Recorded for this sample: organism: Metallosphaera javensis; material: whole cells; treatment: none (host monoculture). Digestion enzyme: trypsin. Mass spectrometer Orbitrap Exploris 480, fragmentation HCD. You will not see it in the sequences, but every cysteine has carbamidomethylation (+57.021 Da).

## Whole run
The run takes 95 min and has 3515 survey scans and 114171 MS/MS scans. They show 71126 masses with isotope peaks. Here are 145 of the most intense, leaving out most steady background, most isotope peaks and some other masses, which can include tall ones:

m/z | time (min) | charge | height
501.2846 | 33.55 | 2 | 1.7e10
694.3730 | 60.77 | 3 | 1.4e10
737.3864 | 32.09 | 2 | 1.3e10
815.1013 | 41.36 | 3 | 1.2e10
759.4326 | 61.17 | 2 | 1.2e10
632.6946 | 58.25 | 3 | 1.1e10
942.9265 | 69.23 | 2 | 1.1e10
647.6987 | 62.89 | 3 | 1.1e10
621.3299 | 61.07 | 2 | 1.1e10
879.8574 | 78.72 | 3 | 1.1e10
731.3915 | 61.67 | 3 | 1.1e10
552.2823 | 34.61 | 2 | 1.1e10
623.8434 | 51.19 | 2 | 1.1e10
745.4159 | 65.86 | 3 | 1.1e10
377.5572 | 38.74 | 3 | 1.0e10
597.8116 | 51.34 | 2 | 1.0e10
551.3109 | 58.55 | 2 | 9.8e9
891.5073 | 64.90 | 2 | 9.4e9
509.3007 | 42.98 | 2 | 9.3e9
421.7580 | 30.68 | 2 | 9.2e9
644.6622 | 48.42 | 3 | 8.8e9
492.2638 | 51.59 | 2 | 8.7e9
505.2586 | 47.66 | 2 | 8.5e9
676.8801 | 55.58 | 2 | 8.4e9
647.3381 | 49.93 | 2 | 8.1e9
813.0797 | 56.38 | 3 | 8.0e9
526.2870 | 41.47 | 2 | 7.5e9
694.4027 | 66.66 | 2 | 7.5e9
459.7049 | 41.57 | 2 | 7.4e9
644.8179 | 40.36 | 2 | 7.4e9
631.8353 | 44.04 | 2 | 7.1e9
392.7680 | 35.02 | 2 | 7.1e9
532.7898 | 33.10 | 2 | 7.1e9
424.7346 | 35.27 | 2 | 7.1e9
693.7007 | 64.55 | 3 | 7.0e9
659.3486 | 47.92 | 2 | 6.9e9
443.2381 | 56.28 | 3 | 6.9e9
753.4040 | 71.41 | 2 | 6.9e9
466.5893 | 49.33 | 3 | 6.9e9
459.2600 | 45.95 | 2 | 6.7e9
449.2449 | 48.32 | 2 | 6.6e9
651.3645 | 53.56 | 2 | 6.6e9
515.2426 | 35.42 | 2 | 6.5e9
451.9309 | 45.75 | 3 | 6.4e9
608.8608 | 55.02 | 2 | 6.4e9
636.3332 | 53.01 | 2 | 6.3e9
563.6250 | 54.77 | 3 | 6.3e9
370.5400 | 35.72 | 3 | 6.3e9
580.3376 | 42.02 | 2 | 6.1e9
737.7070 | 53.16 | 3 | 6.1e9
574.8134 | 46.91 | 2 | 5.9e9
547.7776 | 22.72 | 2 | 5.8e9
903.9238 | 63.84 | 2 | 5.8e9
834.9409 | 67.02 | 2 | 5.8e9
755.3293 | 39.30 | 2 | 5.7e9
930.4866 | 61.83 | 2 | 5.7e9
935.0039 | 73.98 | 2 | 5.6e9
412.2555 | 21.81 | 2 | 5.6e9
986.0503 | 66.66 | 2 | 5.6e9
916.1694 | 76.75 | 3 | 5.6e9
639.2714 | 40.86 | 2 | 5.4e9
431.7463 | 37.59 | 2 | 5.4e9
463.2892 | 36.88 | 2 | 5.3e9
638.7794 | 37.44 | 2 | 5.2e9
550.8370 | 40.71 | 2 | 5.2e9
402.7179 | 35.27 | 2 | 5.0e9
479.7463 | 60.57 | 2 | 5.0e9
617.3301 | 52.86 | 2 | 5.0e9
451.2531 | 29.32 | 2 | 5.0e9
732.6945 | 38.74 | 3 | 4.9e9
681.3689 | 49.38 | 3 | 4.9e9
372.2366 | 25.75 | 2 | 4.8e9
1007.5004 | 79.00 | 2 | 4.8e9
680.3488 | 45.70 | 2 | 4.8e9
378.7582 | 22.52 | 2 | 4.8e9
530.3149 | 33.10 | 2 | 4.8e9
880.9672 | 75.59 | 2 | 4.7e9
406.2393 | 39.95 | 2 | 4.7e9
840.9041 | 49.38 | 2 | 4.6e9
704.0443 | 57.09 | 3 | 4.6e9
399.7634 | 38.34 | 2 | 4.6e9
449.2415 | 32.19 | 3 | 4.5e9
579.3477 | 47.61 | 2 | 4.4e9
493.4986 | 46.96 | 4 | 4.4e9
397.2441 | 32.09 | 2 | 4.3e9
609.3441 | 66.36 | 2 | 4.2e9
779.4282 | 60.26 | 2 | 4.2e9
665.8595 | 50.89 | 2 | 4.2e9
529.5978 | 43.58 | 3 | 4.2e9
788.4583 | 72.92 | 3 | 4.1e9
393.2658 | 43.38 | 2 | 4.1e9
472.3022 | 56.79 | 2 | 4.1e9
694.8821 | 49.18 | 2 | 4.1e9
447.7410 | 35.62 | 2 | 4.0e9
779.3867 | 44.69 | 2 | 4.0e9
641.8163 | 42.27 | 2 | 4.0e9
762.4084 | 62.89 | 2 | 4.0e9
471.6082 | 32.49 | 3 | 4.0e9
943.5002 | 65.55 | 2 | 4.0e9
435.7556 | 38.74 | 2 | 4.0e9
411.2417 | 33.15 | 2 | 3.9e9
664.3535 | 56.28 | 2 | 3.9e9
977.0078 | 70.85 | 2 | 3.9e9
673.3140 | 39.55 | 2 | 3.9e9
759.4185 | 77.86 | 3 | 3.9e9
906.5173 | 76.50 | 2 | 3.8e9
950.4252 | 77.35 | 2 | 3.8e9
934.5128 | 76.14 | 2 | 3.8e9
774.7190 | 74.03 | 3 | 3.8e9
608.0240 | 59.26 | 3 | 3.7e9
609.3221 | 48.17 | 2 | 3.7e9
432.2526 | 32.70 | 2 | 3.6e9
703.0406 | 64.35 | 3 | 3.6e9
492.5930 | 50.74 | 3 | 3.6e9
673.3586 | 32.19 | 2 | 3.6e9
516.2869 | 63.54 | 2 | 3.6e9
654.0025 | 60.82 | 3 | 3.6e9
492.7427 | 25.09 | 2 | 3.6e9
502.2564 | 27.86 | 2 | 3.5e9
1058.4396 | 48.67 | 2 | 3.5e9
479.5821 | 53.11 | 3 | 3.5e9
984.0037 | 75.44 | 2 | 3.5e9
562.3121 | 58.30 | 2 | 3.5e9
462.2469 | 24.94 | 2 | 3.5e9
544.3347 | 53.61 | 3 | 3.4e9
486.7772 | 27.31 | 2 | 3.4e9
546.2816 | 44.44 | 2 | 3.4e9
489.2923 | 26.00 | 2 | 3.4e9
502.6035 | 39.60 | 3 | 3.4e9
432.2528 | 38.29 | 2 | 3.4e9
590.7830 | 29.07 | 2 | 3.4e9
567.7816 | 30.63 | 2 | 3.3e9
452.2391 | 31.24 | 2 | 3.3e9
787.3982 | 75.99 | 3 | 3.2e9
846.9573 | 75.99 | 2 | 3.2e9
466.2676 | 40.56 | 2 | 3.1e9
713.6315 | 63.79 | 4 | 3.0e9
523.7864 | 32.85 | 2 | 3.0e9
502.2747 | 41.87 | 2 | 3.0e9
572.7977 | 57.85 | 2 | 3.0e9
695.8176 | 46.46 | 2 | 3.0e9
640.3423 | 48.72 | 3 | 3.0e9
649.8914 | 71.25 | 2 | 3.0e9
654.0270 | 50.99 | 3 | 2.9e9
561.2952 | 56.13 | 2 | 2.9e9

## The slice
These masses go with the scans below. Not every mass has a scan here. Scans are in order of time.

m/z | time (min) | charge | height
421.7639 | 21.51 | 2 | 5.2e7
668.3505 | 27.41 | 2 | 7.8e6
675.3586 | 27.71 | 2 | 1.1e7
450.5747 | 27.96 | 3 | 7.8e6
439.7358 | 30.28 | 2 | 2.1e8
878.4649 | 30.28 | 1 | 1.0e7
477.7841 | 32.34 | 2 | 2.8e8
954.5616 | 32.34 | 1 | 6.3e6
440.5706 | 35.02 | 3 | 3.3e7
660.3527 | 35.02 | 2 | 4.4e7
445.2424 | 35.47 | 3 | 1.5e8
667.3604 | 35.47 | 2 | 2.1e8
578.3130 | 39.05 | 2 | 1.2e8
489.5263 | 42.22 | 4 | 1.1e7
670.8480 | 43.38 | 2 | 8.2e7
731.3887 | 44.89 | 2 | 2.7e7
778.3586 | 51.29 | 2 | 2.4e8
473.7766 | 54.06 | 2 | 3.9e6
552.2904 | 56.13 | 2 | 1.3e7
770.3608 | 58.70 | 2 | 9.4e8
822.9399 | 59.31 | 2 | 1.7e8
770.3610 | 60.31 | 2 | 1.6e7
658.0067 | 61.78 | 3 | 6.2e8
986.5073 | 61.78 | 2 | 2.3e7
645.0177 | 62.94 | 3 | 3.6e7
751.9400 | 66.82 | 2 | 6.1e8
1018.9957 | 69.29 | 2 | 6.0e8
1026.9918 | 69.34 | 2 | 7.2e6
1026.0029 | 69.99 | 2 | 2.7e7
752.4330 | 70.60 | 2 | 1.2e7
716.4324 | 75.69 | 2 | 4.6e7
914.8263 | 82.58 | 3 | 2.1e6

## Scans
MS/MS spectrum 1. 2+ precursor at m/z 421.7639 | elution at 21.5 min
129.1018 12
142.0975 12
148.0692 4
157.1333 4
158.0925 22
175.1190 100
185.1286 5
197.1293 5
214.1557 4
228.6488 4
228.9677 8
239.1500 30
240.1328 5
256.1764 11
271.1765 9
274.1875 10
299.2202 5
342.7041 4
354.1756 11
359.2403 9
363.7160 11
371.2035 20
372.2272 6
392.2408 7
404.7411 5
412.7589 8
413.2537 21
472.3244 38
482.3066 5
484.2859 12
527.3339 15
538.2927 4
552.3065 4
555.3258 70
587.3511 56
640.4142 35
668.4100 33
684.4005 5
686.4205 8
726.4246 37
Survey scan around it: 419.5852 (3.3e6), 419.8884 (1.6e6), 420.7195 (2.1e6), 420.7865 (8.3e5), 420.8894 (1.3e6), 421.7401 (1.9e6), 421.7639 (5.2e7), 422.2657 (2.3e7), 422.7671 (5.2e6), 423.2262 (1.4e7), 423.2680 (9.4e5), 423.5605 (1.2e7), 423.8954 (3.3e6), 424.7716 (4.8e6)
Assigned peaks: {"175.1190": "y1", "359.2403": "y3", "472.3244": "y4", "587.3511": "y5", "372.2272": "y6^2", "256.1764": "b2", "371.2035": "b3", "484.2859": "b4", "555.3258": "b5", "668.4100": "b6", "158.0925": "y1-17", "271.1765": "y2-17", "726.4246": "y6-17", "363.7160": "y6-17^2", "239.1500": "b2-17", "354.1756": "b3-17", "538.2927": "b5-17", "527.3339": "a5", "640.4142": "a6", "412.7589": "parent-18^2", "413.2537": "parent-17^2", "157.1333": "internal-LA-28", "185.1286": "internal-LA"}
Peptide candidates:
  VRDLAIR (near certain)

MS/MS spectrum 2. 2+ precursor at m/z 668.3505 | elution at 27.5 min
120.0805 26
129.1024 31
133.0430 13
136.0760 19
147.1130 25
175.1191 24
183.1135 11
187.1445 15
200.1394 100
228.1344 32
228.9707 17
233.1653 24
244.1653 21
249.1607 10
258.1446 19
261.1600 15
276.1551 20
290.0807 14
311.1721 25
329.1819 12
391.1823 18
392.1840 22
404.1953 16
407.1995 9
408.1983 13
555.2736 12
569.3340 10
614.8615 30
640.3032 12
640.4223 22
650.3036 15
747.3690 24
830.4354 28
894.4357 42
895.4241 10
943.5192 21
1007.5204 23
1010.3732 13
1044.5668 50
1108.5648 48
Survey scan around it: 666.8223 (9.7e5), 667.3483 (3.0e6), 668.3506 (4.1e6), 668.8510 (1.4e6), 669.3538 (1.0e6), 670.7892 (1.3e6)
Assigned peaks: {"175.1191": "y1", "894.4357": "y7", "1007.5204": "y8", "1108.5648": "y9", "228.1344": "b2", "329.1819": "b3", "830.4354": "y7-64", "943.5192": "y8-64", "1044.5668": "y9-64", "311.1721": "b3-18", "200.1394": "a2"}
Peptide candidates:
  NITISDEM(ox)IKR (very likely)

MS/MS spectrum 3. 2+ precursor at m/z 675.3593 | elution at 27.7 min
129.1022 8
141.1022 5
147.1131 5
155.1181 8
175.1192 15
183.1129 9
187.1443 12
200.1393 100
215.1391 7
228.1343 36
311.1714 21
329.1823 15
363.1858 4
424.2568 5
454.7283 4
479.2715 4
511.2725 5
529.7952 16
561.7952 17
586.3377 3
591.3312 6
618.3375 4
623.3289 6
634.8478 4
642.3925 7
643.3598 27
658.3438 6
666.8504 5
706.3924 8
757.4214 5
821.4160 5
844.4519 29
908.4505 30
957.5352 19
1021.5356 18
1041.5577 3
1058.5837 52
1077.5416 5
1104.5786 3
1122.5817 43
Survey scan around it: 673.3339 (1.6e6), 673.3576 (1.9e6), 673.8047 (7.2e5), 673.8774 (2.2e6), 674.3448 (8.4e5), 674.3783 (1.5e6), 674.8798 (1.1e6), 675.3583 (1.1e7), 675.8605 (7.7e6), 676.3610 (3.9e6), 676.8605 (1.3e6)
Relative to scan 2, the neutral mass is about 14.02 Da heavier. Recurring here: that scan's b2, b3 and y1. Moved by the same mass: scan 2's y7 to 908.4505, y8 to 1021.5356, y9 to 1122.5817.
Assigned peaks: {"175.1192": "y1", "706.3924": "y5", "821.4160": "y6", "908.4505": "y7", "454.7283": "y7^2", "1021.5356": "y8", "511.2725": "y8^2", "1122.5817": "y9", "561.7952": "y9^2", "618.3375": "y10^2", "228.1343": "b2", "329.1823": "b3", "642.3925": "y5-64", "757.4214": "y6-64", "844.4519": "y7-64", "957.5352": "y8-64", "479.2715": "y8-64^2", "1058.5837": "y9-64", "1104.5786": "y9-18", "529.7952": "y9-64^2", "586.3377": "y10-64^2", "311.1714": "b3-18", "424.2568": "b4-18", "200.1393": "a2", "643.3598": "parent-64^2", "666.8504": "parent-17^2", "187.1443": "internal-IT-28", "215.1391": "internal-IT"}
Peptide candidates:
  NITISDEM(ox)IK(me)R (likely)
  NITISDE(me)M(ox)IKR (long shot)
The site of the modification is ambiguous.

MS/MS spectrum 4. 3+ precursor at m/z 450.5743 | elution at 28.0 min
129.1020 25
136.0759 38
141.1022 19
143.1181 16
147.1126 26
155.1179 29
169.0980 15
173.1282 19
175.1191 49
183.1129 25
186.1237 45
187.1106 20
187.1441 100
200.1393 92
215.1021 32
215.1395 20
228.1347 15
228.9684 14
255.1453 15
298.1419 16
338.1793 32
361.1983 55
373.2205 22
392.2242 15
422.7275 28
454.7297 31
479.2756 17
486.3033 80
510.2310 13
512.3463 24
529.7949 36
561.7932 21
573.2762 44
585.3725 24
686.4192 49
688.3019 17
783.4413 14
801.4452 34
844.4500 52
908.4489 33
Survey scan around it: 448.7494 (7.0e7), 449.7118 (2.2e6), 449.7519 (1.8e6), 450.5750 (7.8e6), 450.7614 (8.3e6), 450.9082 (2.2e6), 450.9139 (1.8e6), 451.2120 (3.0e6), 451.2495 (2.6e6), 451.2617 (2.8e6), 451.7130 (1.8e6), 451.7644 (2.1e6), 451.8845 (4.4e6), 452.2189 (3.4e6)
Assigned peaks: no ion series assigned
Peptide candidates: unknown

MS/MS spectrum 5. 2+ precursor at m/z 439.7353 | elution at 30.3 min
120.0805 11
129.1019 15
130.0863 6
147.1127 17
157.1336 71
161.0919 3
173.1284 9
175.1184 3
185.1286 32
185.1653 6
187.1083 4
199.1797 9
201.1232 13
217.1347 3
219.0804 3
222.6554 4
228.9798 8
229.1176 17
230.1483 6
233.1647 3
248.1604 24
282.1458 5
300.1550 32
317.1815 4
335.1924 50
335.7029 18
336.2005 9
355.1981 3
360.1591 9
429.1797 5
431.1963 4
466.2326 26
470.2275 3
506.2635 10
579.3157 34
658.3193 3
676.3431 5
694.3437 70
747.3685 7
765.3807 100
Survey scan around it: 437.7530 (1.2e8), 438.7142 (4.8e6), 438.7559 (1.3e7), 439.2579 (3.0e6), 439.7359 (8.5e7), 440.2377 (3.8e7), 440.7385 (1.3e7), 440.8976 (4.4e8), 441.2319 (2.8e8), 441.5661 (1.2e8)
Assigned peaks: {"147.1127": "y1", "248.1604": "y2", "335.1924": "y3", "466.2326": "y4", "579.3157": "y5", "694.3437": "y6", "765.3807": "y7", "185.1286": "b2", "300.1550": "b3", "129.1019": "y1-18", "130.0863": "y1-17", "230.1483": "y2-18", "317.1815": "y3-18", "747.3685": "y7-18", "282.1458": "b3-18", "157.1336": "a2", "201.1232": "internal-DL-28", "219.0804": "internal-MS", "229.1176": "internal-DL", "360.1591": "internal-DLM", "431.1963": "internal-ADLM"}
Peptide candidates:
  IADLMSTK (near certain)

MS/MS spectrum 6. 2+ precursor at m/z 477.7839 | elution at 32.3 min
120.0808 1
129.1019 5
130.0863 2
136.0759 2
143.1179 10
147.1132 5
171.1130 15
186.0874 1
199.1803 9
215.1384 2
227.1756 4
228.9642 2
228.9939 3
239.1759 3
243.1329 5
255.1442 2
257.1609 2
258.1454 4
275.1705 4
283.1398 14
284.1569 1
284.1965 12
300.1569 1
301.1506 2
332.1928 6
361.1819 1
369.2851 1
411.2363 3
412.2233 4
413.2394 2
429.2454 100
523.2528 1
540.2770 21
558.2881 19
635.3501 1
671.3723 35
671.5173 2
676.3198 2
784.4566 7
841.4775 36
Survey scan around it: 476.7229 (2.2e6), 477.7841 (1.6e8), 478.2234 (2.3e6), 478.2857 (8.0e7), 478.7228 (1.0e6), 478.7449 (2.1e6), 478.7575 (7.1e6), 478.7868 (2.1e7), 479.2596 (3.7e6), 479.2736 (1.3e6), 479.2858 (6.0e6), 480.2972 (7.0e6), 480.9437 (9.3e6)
Assigned peaks: {"147.1132": "y1", "275.1705": "y2", "332.1928": "y3", "429.2454": "y4", "558.2881": "y5", "671.3723": "y6", "784.4566": "y7", "841.4775": "y8", "171.1130": "b2", "284.1965": "b3", "129.1019": "y1-18", "130.0863": "y1-17", "257.1609": "y2-18", "258.1454": "y2-17", "411.2363": "y4-18", "412.2233": "y4-17", "540.2770": "y5-18", "143.1179": "a2", "186.0874": "internal-GQ", "199.1803": "internal-II-28", "215.1384": "internal-IE-28", "227.1756": "internal-II", "243.1329": "internal-IE", "283.1398": "internal-PGQ", "413.2394": "internal-GIIE"}
Peptide candidates:
  LGIIEPGQK (near certain)

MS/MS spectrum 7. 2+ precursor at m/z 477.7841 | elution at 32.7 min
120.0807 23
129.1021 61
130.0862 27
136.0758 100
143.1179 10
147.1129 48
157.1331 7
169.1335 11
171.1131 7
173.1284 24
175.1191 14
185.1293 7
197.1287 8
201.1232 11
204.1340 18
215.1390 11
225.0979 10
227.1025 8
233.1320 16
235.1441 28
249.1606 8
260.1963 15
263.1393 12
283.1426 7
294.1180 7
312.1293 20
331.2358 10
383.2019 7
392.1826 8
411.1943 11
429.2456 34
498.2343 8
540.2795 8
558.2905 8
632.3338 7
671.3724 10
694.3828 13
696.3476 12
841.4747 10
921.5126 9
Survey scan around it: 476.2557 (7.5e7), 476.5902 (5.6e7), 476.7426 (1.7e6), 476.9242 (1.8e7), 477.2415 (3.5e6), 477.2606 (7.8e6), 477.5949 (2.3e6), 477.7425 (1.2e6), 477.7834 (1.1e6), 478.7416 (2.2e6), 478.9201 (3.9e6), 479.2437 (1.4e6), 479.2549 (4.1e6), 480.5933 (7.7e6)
Same precursor as scan 6 and at about the same time. Recurring here: that scan's b2, y1, y4, y5, y6 and y8.
Assigned peaks: {"147.1129": "y1", "429.2456": "y4", "558.2905": "y5", "671.3724": "y6", "841.4747": "y8", "171.1131": "b2", "129.1021": "y1-18", "130.0862": "y1-17", "540.2795": "y5-18", "143.1179": "a2", "283.1426": "internal-PGQ"}
Peptide candidates:
  LGIIEPGQK (near certain)

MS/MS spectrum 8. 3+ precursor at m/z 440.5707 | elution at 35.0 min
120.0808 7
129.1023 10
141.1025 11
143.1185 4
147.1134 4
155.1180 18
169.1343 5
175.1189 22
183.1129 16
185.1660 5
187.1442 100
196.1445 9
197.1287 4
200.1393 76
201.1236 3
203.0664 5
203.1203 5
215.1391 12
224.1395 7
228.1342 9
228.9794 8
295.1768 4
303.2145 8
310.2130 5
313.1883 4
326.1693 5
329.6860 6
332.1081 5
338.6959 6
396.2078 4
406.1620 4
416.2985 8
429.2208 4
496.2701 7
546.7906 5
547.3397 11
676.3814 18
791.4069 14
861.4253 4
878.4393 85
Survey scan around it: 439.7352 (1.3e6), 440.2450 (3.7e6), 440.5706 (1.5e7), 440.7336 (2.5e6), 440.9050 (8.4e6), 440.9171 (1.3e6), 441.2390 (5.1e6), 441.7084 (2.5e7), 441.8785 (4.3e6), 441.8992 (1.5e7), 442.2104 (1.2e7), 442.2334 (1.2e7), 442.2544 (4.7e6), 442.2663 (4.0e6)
Against scan 2, this peptide measures about 16.00 Da lighter. Recurring here: that scan's b2 and y1. Moved by the same mass: that scan's y7 to 878.4393.
Assigned peaks: {"175.1189": "y1", "303.2145": "y2", "416.2985": "y3", "547.3397": "y4", "676.3814": "y5", "338.6959": "y5^2", "791.4069": "y6", "396.2078": "y6^2", "878.4393": "y7", "496.2701": "y8^2", "546.7906": "y9^2", "228.1342": "b2", "329.6860": "y5-18^2", "200.1393": "a2", "183.1129": "internal-IS-18", "187.1442": "internal-IT-28", "197.1287": "internal-IT-18", "201.1236": "internal-IS", "203.0664": "internal-SD", "215.1391": "internal-IT", "332.1081": "internal-SDE"}
Peptide candidates:
  NITISDEMIKR (near certain)

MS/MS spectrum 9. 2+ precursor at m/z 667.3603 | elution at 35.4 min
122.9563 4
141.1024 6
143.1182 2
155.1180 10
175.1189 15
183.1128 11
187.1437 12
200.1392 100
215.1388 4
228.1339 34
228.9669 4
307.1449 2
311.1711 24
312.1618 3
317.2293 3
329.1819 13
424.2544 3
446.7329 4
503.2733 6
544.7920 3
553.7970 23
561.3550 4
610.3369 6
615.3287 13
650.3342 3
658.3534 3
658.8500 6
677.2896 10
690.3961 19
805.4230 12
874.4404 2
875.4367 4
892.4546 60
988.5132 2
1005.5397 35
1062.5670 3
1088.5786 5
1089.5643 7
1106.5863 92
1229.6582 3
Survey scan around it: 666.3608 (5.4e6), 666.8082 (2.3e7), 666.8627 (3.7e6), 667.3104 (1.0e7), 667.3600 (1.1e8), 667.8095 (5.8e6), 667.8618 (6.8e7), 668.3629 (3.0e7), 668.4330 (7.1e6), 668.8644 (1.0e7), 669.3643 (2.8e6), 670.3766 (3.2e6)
Compared with scan 8, the neutral mass is about 14.02 Da heavier. The peaks in common include scan 8's b2 and y1. Moved by the same mass: that scan's y2 to 317.2293, y4 to 561.3550, y5 to 690.3961, y6 to 805.4230, y7 to 892.4546.
Assigned peaks: {"175.1189": "y1", "317.2293": "y2", "561.3550": "y4", "690.3961": "y5", "805.4230": "y6", "892.4546": "y7", "446.7329": "y7^2", "1005.5397": "y8", "503.2733": "y8^2", "1106.5863": "y9", "553.7970": "y9^2", "610.3369": "y10^2", "228.1339": "b2", "329.1819": "b3", "874.4404": "y7-18", "875.4367": "y7-17", "988.5132": "y8-17", "1088.5786": "y9-18", "1089.5643": "y9-17", "544.7920": "y9-18^2", "311.1711": "b3-18", "424.2544": "b4-18", "200.1392": "a2", "658.3534": "parent-18^2", "658.8500": "parent-17^2", "187.1437": "internal-IT-28", "215.1388": "internal-IT"}
Peptide candidates:
  NITISDEMIK(me)R (very likely)

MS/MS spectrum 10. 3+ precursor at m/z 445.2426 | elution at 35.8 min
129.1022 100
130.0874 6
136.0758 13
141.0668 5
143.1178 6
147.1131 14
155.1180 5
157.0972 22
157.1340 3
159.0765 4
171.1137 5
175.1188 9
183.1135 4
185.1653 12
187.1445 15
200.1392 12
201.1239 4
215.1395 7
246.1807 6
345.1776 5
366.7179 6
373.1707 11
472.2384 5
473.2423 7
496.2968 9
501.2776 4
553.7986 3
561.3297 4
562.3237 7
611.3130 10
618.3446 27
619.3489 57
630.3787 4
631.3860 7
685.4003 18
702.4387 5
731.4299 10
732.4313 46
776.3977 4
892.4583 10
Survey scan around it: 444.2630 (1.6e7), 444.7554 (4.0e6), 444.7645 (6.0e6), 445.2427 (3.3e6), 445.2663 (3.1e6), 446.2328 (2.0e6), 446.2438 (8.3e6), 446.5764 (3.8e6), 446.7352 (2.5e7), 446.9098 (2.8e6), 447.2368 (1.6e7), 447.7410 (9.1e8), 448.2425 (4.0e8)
Assigned peaks: {"175.1188": "y1", "892.4583": "y7", "553.7986": "y9^2", "200.1392": "a2"}
Peptide candidates:
  NITISDEMIK(me)R (long shot)
  MSINKEKLGADK (long shot)
  NITISD(me)EMIKR (long shot)

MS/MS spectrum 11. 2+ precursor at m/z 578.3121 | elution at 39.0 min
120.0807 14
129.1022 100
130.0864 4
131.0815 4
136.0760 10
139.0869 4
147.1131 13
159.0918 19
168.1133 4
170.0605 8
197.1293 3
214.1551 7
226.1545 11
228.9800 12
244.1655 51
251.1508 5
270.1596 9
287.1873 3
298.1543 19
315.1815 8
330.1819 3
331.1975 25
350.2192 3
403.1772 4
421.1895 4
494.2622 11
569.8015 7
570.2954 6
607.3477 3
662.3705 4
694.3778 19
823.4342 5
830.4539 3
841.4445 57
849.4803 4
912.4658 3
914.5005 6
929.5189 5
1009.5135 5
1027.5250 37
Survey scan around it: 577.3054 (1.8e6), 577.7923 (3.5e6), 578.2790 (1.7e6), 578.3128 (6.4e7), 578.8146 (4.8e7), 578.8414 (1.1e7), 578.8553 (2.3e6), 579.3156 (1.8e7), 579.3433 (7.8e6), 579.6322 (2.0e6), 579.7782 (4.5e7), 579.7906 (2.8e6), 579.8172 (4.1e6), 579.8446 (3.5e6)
Assigned peaks: {"147.1131": "y1", "244.1655": "y2", "331.1975": "y3", "494.2622": "y4", "607.3477": "y5", "694.3778": "y6", "841.4445": "y7", "1027.5250": "y8", "315.1815": "b2", "662.3705": "b5", "912.4658": "b7", "1009.5135": "b8", "129.1022": "y1-18", "130.0864": "y1-17", "226.1545": "y2-18", "823.4342": "y7-18", "298.1543": "b2-17", "287.1873": "a2", "569.8015": "parent-17^2", "403.1772": "internal-WFS-18", "421.1895": "internal-WFS", "120.0807": "immonium F", "136.0760": "immonium Y", "159.0918": "immonium W"}
Peptide candidates:
  KWFSIYSPK (near certain)

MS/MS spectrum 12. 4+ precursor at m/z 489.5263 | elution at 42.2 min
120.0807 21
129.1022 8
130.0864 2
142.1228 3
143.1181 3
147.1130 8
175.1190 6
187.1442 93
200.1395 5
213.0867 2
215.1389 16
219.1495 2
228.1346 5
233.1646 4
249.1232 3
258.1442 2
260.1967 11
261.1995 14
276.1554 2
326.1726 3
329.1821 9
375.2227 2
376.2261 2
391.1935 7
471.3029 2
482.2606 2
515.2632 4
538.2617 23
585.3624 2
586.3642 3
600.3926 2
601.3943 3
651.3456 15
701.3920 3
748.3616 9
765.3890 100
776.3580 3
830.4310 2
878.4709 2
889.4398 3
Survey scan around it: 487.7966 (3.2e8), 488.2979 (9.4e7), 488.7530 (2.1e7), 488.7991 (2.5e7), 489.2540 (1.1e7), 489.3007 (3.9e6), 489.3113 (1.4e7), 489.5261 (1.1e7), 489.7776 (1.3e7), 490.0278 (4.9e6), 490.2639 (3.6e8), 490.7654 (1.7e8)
Assigned peaks: {"147.1130": "y1", "276.1554": "y2", "515.2632": "y9^2", "129.1022": "y1-18", "130.0864": "y1-17", "258.1442": "y2-18", "120.0807": "immonium F"}
Peptide candidates:
  VKPDIIFLGPDQK(me)VDEK (long shot)
  VKPDIIFLGPD(me)QKVDEK (long shot)
  VKPDIIFLGPDQKVD(me)EK (long shot)
The site of the modification is ambiguous.

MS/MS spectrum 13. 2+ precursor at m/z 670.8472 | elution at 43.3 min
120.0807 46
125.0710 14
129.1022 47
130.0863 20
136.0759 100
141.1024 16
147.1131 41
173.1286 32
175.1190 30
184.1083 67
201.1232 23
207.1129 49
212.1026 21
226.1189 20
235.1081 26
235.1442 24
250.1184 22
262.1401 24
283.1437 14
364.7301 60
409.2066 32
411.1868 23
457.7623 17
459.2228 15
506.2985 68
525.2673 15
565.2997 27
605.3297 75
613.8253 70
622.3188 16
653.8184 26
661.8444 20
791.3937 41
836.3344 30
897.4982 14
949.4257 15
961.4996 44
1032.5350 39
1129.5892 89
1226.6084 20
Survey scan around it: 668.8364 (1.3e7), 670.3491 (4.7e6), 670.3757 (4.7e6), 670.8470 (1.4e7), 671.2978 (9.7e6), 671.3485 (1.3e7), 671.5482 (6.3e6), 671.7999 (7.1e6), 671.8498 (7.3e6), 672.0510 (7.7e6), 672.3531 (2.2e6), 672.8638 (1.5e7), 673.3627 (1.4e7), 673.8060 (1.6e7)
Assigned peaks: {"147.1131": "y1", "262.1401": "y2", "409.2066": "y3", "605.3297": "y5", "791.3937": "y7", "961.4996": "y9", "1032.5350": "y10", "1129.5892": "y11", "565.2997": "y11^2", "613.8253": "y12^2", "212.1026": "b2", "129.1022": "y1-18", "130.0863": "y1-17", "184.1083": "a2", "661.8444": "parent-18^2", "226.1189": "internal-PAG", "459.2228": "internal-PVFD", "525.2673": "internal-PAGLGE", "120.0807": "immonium F"}
Peptide candidates:
  NPPAGLGEPVFDK (near certain)

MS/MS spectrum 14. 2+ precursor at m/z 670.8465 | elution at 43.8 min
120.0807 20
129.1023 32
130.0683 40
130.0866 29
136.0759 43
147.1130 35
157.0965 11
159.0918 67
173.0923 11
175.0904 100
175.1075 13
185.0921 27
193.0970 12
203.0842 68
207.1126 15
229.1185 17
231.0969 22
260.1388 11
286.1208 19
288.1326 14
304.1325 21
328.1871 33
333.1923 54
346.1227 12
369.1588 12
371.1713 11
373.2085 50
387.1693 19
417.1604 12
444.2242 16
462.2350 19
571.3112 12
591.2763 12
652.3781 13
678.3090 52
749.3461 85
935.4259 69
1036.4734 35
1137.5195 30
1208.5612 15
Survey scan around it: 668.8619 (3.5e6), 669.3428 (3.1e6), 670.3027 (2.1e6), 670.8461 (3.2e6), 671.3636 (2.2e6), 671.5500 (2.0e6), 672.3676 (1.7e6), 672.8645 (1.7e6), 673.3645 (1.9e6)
Assigned peaks: {"147.1130": "y1", "129.1023": "y1-18", "130.0866": "y1-17", "444.2242": "y8-17^2", "120.0807": "immonium F"}
Peptide candidates:
  NPPAGLGEPVFDK (toss-up)

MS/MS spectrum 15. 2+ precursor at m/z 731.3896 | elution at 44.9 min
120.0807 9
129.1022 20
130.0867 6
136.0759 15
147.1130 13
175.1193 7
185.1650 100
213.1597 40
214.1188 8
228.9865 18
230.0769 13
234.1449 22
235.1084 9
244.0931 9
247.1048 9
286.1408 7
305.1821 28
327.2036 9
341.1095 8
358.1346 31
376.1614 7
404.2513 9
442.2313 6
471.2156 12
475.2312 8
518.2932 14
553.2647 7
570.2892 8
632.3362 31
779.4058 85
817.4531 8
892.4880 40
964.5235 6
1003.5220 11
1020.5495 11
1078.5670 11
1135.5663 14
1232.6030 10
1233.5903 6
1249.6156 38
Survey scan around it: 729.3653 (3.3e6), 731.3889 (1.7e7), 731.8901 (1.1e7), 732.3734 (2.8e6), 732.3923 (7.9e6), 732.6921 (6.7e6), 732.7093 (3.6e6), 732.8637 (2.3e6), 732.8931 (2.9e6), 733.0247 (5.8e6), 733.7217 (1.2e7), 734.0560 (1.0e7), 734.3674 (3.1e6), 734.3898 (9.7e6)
Assigned peaks: {"147.1130": "y1", "234.1449": "y2", "305.1821": "y3", "404.2513": "y4", "518.2932": "y5", "632.3362": "y6", "779.4058": "y7", "892.4880": "y8", "1020.5495": "y9", "1135.5663": "y10", "1249.6156": "y11", "213.1597": "b2", "327.2036": "b3", "442.2313": "b4", "570.2892": "b5", "129.1022": "y1-18", "130.0867": "y1-17", "1003.5220": "y9-17", "553.2647": "b5-17", "185.1650": "a2", "214.1188": "internal-VN", "230.0769": "internal-ND", "244.0931": "internal-DQ", "358.1346": "internal-NDQ", "376.1614": "internal-FNN", "475.2312": "internal-FNNV", "120.0807": "immonium F"}
Peptide candidates:
  LVNDQIFNNVASK (near certain)

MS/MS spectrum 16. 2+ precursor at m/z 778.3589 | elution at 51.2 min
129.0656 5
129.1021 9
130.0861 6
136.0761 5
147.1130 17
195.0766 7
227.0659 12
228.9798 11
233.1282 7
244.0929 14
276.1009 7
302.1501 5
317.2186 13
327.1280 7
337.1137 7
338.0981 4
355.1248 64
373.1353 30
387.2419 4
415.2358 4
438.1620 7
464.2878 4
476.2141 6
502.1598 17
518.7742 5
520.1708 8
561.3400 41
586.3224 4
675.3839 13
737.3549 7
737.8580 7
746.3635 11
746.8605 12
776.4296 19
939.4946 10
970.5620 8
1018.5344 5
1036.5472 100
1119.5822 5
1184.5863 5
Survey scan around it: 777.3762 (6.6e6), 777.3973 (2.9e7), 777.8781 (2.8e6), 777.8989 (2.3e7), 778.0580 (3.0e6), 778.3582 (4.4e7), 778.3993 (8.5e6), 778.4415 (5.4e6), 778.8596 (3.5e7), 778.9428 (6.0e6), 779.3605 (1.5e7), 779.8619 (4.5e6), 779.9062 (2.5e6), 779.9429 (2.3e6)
Assigned peaks: {"147.1130": "y1", "317.2186": "y3", "464.2878": "y4", "561.3400": "y5", "675.3839": "y6", "776.4296": "y7", "939.4946": "y8", "1036.5472": "y9", "518.7742": "y9^2", "373.1353": "b3", "520.1708": "b4", "129.1021": "y1-18", "130.0861": "y1-17", "1018.5344": "y9-18", "1119.5822": "y10-64", "227.0659": "b2-18", "355.1248": "b3-18", "502.1598": "b4-18", "746.3635": "parent-64^2", "244.0929": "internal-DQ", "276.1009": "internal-QM(ox)", "302.1501": "internal-PFG", "415.2358": "internal-PFGL", "476.2141": "internal-PYTN", "136.0761": "immonium Y", "746.8605": "parent-64^2 isotope"}
Peptide candidates:
  EDQM(ox)PYTNPFGLK (near certain)

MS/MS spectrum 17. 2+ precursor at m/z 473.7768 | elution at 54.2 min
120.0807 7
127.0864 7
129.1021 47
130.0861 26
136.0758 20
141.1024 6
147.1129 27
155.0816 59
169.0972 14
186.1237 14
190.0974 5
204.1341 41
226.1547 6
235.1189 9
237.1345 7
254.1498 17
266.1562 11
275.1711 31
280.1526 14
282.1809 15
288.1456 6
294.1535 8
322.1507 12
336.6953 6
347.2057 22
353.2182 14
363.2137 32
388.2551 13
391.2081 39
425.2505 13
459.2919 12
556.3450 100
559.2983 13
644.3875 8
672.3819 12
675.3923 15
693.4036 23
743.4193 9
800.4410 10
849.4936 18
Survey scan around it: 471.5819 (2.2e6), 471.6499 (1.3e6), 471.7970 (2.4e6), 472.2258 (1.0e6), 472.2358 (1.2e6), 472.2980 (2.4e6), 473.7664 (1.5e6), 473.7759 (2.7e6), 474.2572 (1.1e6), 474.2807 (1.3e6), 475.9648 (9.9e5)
Assigned peaks: {"147.1129": "y1", "204.1341": "y2", "275.1711": "y3", "388.2551": "y4", "459.2919": "y5", "556.3450": "y6", "693.4036": "y7", "347.2057": "y7^2", "849.4936": "y9", "425.2505": "y9^2", "155.0816": "b2", "254.1498": "b3", "391.2081": "b4", "559.2983": "b6", "280.1526": "b6^2", "672.3819": "b7", "336.6953": "b7^2", "743.4193": "b8", "800.4410": "b9", "129.1021": "y1-18", "130.0861": "y1-17", "186.1237": "y2-18", "127.0864": "a2", "226.1547": "a3", "363.2137": "a4", "644.3875": "a7", "141.1024": "internal-PA-28", "169.0972": "internal-PA", "235.1189": "internal-HP", "237.1345": "internal-VH", "282.1809": "internal-PAL", "294.1535": "internal-GVH", "353.2182": "internal-PALA"}
Peptide candidates:
  PGVHPALAGK (near certain)

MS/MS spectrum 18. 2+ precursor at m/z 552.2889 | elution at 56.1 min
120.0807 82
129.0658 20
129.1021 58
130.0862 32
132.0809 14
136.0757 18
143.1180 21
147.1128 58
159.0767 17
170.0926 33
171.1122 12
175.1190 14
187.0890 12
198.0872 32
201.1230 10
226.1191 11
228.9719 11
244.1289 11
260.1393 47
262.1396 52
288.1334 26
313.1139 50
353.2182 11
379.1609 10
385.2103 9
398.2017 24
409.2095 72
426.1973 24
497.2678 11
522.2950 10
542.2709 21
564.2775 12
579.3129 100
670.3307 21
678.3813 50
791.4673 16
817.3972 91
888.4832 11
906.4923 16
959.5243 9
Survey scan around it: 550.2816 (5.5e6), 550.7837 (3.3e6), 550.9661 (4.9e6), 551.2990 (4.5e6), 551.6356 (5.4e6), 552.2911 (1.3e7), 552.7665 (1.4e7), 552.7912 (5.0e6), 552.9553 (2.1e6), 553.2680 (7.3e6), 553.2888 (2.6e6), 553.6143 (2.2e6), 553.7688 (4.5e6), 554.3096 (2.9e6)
Assigned peaks: {"147.1128": "y1", "262.1396": "y2", "409.2095": "y3", "522.2950": "y4", "579.3129": "y5", "678.3813": "y6", "791.4673": "y7", "906.4923": "y8", "198.0872": "b3", "313.1139": "b4", "426.1973": "b5", "129.1021": "y1-18", "130.0862": "y1-17", "244.1289": "y2-18", "888.4832": "y8-18", "959.5243": "y9-18", "564.2775": "b7-18", "170.0926": "a3", "398.2017": "a5", "143.1180": "internal-GI-28", "171.1122": "internal-GI", "385.2103": "internal-DLVG", "120.0807": "immonium F"}
Peptide candidates:
  GS(-h2o)ADLVGIFDK (toss-up)
  GSAD(-h2o)LVGIFDK (toss-up)
The site of the modification is ambiguous.

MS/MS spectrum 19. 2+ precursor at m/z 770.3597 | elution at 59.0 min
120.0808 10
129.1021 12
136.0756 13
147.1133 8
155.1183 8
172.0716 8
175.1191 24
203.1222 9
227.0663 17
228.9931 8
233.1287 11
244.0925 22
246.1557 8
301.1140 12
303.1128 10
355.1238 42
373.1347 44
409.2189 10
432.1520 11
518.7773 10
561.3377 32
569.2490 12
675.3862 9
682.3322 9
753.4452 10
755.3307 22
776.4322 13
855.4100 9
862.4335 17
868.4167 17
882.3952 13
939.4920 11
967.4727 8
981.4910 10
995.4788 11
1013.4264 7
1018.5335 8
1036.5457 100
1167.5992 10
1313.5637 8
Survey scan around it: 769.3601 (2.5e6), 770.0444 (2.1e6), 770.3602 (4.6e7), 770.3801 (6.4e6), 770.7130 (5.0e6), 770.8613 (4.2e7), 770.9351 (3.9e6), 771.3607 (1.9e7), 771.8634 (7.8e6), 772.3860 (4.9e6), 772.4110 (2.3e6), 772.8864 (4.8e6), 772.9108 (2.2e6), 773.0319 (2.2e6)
Compared with scan 16, this peptide measures about 16.00 Da lighter. The peaks in common include that scan's b3, y1, y5, y6, y7, y8, y9 and y9^2.
Assigned peaks: {"147.1133": "y1", "561.3377": "y5", "675.3862": "y6", "776.4322": "y7", "939.4920": "y8", "1036.5457": "y9", "518.7773": "y9^2", "1167.5992": "y10", "373.1347": "b3", "129.1021": "y1-18", "1018.5335": "y9-18", "227.0663": "b2-18", "355.1238": "b3-18", "244.0925": "internal-DQ", "120.0808": "immonium F", "136.0756": "immonium Y"}
Peptide candidates:
  EDQMPYTNPFGLK (near certain)

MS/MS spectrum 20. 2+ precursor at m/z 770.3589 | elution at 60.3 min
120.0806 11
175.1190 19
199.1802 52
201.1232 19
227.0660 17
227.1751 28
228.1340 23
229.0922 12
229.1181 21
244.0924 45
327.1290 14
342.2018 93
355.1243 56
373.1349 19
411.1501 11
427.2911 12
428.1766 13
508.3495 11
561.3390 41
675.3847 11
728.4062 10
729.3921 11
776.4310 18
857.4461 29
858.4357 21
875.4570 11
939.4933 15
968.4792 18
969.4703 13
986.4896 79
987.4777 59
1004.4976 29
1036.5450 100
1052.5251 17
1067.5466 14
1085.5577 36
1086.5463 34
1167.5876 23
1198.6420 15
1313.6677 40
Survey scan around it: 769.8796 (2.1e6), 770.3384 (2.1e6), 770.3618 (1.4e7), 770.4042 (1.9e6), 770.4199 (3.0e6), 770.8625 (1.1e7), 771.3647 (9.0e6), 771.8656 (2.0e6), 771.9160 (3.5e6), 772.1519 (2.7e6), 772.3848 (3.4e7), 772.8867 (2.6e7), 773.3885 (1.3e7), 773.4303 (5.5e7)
The same precursor as scan 19. Recurring here: that scan's b3, y5, y6, y7, y8, y9 and y10.
Assigned peaks: {"561.3390": "y5", "675.3847": "y6", "776.4310": "y7", "939.4933": "y8", "1036.5450": "y9", "1167.5876": "y10", "373.1349": "b3", "227.0660": "b2-18", "355.1243": "b3-18", "120.0806": "immonium F"}
Peptide candidates:
  EDQMPYTNPFGLK (near certain)

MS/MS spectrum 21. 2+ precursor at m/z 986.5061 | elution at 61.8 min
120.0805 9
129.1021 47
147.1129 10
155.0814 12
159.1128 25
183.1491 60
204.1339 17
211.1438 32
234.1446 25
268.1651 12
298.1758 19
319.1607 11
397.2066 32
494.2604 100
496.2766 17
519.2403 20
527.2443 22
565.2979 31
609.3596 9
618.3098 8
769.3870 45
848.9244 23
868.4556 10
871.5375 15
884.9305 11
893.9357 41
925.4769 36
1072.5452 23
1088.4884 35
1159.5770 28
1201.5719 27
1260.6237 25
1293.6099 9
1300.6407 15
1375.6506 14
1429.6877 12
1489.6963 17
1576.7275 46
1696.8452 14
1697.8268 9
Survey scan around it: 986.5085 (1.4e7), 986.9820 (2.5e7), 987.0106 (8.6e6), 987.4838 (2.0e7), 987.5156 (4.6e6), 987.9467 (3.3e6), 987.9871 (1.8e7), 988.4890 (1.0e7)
Assigned peaks: {"147.1129": "y1", "204.1339": "y2", "319.1607": "y3", "519.2403": "y5", "618.3098": "y6", "1088.4884": "y10", "1201.5719": "y11", "1300.6407": "y12", "1429.6877": "y13", "1696.8452": "y16", "848.9244": "y16^2", "129.1021": "y1-18", "268.1651": "internal-PGL", "496.2766": "internal-PGLEV", "609.3596": "internal-PGLEVL", "120.0805": "immonium F"}
Peptide candidates:
  KFPGLEVLGSYYVAEDGK (near certain)
Apparently also in the isolation window: SVPLSNDTSFGVGFAPYSK (2+), giving y2 234.1446, y3 397.2066, y4 494.2604, y5 565.2979, y7 769.3870, y8 868.4556, y9 925.4769, y10 1072.5452, y11 1159.5770, y12 1260.6237, y13 1375.6506, y14 1489.6963, y15 1576.7275

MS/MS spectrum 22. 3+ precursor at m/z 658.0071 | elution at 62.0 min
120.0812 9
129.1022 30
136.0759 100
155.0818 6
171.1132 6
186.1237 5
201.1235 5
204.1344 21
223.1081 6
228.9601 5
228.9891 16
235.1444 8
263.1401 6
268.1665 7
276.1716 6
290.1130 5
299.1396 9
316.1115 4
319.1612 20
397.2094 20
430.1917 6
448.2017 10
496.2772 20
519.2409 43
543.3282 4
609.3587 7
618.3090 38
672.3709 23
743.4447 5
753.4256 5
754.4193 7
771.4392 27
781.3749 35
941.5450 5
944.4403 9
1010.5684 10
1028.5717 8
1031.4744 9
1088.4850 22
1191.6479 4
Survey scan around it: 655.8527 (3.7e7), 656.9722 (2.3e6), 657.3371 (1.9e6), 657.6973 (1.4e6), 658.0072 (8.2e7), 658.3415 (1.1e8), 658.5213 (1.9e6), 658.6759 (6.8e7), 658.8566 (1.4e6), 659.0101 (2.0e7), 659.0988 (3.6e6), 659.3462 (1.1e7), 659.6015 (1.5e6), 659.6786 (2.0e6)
Same neutral mass as scan 21, at another charge and at about the same time. The peaks in common include that scan's y2, y3, y5, y6 and y10.
Assigned peaks: {"204.1344": "y2", "319.1612": "y3", "448.2017": "y4", "519.2409": "y5", "618.3090": "y6", "781.3749": "y7", "944.4403": "y8", "1031.4744": "y9", "1088.4850": "y10", "276.1716": "b2", "543.3282": "b5", "672.3709": "b6", "771.4392": "b7", "941.5450": "b9", "1028.5717": "b10", "1191.6479": "b11", "129.1022": "y1-18", "186.1237": "y2-18", "430.1917": "y4-18", "753.4256": "b7-18", "754.4193": "b7-17", "1010.5684": "b10-18", "743.4447": "a7", "155.0818": "internal-PG", "171.1132": "internal-GL", "235.1444": "internal-YV-28", "263.1401": "internal-YV", "268.1665": "internal-PGL", "316.1115": "internal-AED", "397.2094": "internal-PGLE", "496.2772": "internal-PGLEV", "609.3587": "internal-PGLEVL", "120.0812": "immonium F", "136.0759": "immonium Y"}
Peptide candidates:
  KFPGLEVLGSYYVAEDGK (near certain)

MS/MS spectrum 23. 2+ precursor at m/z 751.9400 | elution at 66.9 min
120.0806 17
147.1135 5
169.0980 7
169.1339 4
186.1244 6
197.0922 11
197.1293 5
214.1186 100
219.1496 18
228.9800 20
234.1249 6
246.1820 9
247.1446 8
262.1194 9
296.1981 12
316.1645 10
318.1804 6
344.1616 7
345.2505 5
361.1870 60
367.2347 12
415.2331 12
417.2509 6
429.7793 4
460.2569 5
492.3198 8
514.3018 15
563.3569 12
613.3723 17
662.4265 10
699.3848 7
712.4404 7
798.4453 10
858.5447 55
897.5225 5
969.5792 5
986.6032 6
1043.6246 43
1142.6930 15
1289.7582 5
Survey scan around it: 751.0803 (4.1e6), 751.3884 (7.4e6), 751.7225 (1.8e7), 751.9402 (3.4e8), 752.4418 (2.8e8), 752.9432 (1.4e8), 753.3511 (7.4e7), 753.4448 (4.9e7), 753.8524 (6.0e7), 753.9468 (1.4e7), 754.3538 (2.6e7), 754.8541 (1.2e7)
Assigned peaks: {"147.1135": "y1", "246.1820": "y2", "345.2505": "y3", "492.3198": "y4", "563.3569": "y5", "662.4265": "y6", "858.5447": "y8", "429.7793": "y8^2", "986.6032": "y9", "1043.6246": "y10", "1142.6930": "y11", "1289.7582": "y12", "214.1186": "b2", "361.1870": "b3", "460.2569": "b4", "969.5792": "y9-17", "197.0922": "b2-17", "344.1616": "b3-17", "186.1244": "a2", "169.1339": "internal-PV-28", "197.1293": "internal-PV", "219.1496": "internal-FV-28", "234.1249": "internal-NF-28", "247.1446": "internal-FV", "262.1194": "internal-NF", "296.1981": "internal-PVV", "318.1804": "internal-VAF", "367.2347": "internal-PVVA", "417.2509": "internal-VVAF", "514.3018": "internal-PVVAF", "613.3723": "internal-PVVAFV", "120.0806": "immonium F"}
Peptide candidates:
  VNFVGQPVVAFVVK (near certain)

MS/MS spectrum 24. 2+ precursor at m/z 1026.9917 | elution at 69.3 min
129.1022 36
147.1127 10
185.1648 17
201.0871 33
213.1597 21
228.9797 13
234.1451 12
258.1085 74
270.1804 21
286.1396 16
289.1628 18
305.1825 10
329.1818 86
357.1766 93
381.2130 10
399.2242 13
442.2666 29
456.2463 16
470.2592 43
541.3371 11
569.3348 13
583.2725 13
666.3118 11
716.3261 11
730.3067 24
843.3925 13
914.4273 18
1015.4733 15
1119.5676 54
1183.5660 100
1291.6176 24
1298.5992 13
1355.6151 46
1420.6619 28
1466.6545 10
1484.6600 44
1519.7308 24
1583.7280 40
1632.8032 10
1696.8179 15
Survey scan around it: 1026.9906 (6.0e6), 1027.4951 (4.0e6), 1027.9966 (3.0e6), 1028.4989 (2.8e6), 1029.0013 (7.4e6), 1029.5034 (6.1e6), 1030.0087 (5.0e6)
Assigned peaks: {"147.1127": "y1", "234.1451": "y2", "305.1825": "y3", "583.2725": "y5", "730.3067": "y6", "843.3925": "y7", "914.4273": "y8", "1015.4733": "y9", "1183.5660": "y11", "1298.5992": "y12", "1355.6151": "y13", "1484.6600": "y14", "1583.7280": "y15", "1696.8179": "y16", "201.0871": "b2", "258.1085": "b3", "357.1766": "b4", "470.2592": "b5", "569.3348": "b6", "129.1022": "y1-18", "666.3118": "y6-64", "1119.5676": "y11-64", "1291.6176": "y13-64", "1420.6619": "y14-64", "1466.6545": "y14-18", "1519.7308": "y15-64", "1632.8032": "y16-64", "329.1818": "a4", "442.2666": "a5", "541.3371": "a6", "185.1648": "internal-VI-28", "213.1597": "internal-VI", "270.1804": "internal-GVI", "286.1396": "internal-EGV", "399.2242": "internal-EGVI"}
Peptide candidates:
  AEGVIVEGDPATAIM(ox)DYASK (near certain)

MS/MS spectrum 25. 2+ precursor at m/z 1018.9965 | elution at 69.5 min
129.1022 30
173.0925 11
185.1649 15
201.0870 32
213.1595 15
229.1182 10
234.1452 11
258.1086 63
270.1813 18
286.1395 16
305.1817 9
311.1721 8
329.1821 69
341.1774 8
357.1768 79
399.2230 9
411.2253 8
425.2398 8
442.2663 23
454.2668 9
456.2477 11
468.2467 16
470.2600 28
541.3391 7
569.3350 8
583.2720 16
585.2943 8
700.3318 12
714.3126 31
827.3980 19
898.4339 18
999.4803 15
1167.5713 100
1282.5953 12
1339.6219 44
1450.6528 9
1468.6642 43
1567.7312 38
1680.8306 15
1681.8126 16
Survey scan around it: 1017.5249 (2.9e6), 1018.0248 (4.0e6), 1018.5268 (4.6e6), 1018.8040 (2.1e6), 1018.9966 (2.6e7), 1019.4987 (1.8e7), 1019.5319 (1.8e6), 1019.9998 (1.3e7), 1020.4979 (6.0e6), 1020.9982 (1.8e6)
Against scan 24, the neutral mass is about 15.99 Da lighter. Recurring here: that scan's b2, b3, b4, b5, b6, y2, y3 and y5. Shifted by that mass: scan 24's y6 to 714.3126, y7 to 827.3980, y8 to 898.4339, y9 to 999.4803, y11 to 1167.5713.
Assigned peaks: {"234.1452": "y2", "305.1817": "y3", "468.2467": "y4", "583.2720": "y5", "714.3126": "y6", "827.3980": "y7", "898.4339": "y8", "999.4803": "y9", "1167.5713": "y11", "1282.5953": "y12", "1339.6219": "y13", "1468.6642": "y14", "1567.7312": "y15", "201.0870": "b2", "258.1086": "b3", "357.1768": "b4", "470.2600": "b5", "569.3350": "b6", "129.1022": "y1-18", "1450.6528": "y14-18", "173.0925": "a2", "329.1821": "a4", "442.2663": "a5", "185.1649": "internal-VI-28", "213.1595": "internal-VI", "229.1182": "internal-VE", "270.1813": "internal-GVI", "286.1395": "internal-EGV", "399.2230": "internal-EGVI", "454.2668": "internal-PATAI"}
Peptide candidates:
  AEGVIVEGDPATAIMDYASK (near certain)

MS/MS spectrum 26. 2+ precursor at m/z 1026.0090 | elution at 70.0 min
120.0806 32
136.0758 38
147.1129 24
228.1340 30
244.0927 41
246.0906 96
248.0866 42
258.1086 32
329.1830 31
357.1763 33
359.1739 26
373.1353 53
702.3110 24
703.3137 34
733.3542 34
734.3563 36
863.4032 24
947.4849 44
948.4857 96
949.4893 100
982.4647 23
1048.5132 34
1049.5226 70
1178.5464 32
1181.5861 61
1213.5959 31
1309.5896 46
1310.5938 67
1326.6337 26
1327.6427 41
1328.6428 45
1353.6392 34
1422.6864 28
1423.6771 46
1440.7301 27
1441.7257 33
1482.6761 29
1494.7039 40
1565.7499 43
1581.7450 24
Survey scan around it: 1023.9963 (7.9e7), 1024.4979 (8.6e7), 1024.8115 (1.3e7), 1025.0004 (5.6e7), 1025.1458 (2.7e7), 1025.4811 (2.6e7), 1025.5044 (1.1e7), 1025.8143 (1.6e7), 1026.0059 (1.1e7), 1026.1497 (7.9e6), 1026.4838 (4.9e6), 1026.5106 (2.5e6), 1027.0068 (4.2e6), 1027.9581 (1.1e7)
Assigned peaks: no ion series assigned
Peptide candidates: not identified

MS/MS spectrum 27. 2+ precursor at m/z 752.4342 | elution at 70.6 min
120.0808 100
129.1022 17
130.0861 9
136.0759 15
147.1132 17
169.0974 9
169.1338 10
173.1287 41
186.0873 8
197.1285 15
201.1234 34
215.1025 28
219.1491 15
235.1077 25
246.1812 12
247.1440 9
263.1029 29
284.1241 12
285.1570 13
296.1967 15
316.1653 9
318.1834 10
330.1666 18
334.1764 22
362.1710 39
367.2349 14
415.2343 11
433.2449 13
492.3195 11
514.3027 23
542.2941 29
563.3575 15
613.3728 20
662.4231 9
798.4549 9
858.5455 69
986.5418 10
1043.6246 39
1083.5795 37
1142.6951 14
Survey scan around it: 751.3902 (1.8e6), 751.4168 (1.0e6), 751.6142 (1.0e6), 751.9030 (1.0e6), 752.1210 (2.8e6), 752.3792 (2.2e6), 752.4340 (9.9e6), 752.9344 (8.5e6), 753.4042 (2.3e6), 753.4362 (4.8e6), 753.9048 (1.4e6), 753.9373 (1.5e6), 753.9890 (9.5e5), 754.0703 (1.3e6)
Against scan 23, this peptide measures about 0.99 Da heavier. Shared peaks include scan 23's y1, y2, y4, y5, y6, y8, y10 and y11. Shifted by that mass: that scan's b2 to 215.1025, b3 to 362.1710.
Assigned peaks: {"147.1132": "y1", "246.1812": "y2", "492.3195": "y4", "563.3575": "y5", "662.4231": "y6", "858.5455": "y8", "1043.6246": "y10", "1142.6951": "y11", "215.1025": "b2", "362.1710": "b3", "129.1022": "y1-18", "130.0861": "y1-17", "334.1764": "a3", "169.1338": "internal-PV-28", "186.0873": "internal-GQ", "197.1285": "internal-PV", "219.1491": "internal-FV-28", "235.1077": "internal-N(deam)F-28", "247.1440": "internal-FV", "263.1029": "internal-N(deam)F", "285.1570": "internal-VGQ", "296.1967": "internal-PVV", "318.1834": "internal-VAF", "367.2349": "internal-PVVA", "514.3027": "internal-PVVAF", "613.3728": "internal-PVVAFV", "120.0808": "immonium F"}
Peptide candidates:
  VN(deam)FVGQPVVAFVVK (near certain)

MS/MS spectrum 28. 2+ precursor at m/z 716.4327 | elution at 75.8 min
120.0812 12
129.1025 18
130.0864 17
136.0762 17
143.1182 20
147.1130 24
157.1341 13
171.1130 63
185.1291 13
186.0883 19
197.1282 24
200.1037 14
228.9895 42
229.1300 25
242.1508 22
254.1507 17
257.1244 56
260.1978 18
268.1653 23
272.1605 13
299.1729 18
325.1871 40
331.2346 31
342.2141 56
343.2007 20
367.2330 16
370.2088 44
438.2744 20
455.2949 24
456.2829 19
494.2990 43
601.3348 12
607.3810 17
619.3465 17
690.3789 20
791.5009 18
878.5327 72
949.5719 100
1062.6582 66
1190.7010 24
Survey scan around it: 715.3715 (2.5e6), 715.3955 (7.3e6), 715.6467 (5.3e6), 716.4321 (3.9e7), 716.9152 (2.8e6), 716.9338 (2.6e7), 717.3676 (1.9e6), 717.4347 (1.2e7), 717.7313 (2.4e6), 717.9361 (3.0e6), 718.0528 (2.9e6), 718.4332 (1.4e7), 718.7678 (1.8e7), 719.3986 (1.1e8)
Assigned peaks: {"147.1130": "y1", "260.1978": "y2", "331.2346": "y3", "494.2990": "y4", "607.3810": "y5", "791.5009": "y7", "878.5327": "y8", "949.5719": "y9", "1062.6582": "y10", "1190.7010": "y12", "171.1130": "b2", "242.1508": "b3", "299.1729": "b4", "370.2088": "b5", "129.1025": "y1-18", "130.0864": "y1-17", "143.1182": "a2", "342.2141": "a5", "157.1341": "internal-AL-28", "185.1291": "internal-AL", "186.0883": "internal-GAG", "200.1037": "internal-AGA", "254.1507": "internal-LAS-18", "257.1244": "internal-GAGA", "272.1605": "internal-LAS", "343.2007": "internal-ALAS", "136.0762": "immonium Y"}
Peptide candidates:
  LGAGALASALIYALK (near certain)

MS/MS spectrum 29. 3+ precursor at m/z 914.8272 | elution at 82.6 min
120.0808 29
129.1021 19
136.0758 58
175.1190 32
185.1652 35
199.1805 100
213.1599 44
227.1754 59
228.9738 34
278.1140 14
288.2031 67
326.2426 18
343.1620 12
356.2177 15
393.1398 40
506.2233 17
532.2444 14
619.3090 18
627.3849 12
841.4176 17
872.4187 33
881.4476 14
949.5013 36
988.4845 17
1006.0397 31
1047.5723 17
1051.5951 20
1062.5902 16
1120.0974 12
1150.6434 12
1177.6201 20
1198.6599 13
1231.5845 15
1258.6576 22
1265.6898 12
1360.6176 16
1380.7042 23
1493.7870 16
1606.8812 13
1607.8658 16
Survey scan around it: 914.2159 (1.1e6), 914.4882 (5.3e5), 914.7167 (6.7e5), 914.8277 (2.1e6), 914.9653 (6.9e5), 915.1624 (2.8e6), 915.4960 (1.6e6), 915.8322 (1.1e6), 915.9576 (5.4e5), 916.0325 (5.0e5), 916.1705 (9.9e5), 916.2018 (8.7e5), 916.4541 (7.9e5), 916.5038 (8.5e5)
Assigned peaks: {"175.1190": "y1", "288.2031": "y2", "1150.6434": "y9", "1380.7042": "y11", "1493.7870": "y12", "1606.8812": "y13", "949.5013": "y15^2", "1006.0397": "y16^2", "1062.5902": "y17^2", "1120.0974": "y18^2", "1258.6576": "y20^2", "227.1754": "b2", "619.3090": "b5", "199.1805": "a2", "278.1140": "internal-YN", "343.1620": "internal-NDI", "393.1398": "internal-YND", "506.2233": "internal-IYND", "136.0758": "immonium Y"}
Peptide candidates:
  IIYNDIIYQLIDDTIKYIEDLR (near certain)

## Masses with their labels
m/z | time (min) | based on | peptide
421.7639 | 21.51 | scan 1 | VRDLAIR
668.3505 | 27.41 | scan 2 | NITISDEM(ox)IKR
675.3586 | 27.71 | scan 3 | NITISDEM(ox)IK(me)R (site uncertain)
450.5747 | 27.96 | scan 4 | not assigned
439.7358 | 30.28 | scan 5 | IADLMSTK
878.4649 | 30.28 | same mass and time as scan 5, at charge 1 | IADLMSTK
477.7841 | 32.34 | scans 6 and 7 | LGIIEPGQK
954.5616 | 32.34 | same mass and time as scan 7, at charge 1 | LGIIEPGQK
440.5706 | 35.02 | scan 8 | NITISDEMIKR
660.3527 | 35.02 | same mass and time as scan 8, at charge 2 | NITISDEMIKR
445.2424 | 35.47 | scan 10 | NITISDEMIK(me)R (only a guess)
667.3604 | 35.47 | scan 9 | NITISDEMIK(me)R
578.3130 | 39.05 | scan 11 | KWFSIYSPK
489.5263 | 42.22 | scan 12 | VKPDIIFLGPDQK(me)VDEK (only a guess)
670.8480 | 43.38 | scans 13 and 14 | NPPAGLGEPVFDK
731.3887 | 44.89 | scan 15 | LVNDQIFNNVASK
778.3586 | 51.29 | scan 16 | EDQM(ox)PYTNPFGLK
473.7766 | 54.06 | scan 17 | PGVHPALAGK
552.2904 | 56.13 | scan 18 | GS(-h2o)ADLVGIFDK (site uncertain)
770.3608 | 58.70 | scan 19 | EDQMPYTNPFGLK
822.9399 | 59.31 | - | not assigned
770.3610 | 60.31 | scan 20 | EDQMPYTNPFGLK
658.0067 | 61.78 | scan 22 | KFPGLEVLGSYYVAEDGK
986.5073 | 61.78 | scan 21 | KFPGLEVLGSYYVAEDGK
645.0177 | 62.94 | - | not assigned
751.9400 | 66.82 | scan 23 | VNFVGQPVVAFVVK
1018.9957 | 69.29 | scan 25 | AEGVIVEGDPATAIMDYASK
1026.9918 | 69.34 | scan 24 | AEGVIVEGDPATAIM(ox)DYASK
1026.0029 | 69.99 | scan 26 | not assigned
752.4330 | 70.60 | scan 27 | VN(deam)FVGQPVVAFVVK
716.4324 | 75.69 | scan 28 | LGAGALASALIYALK
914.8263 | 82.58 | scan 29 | IIYNDIIYQLIDDTIKYIEDLR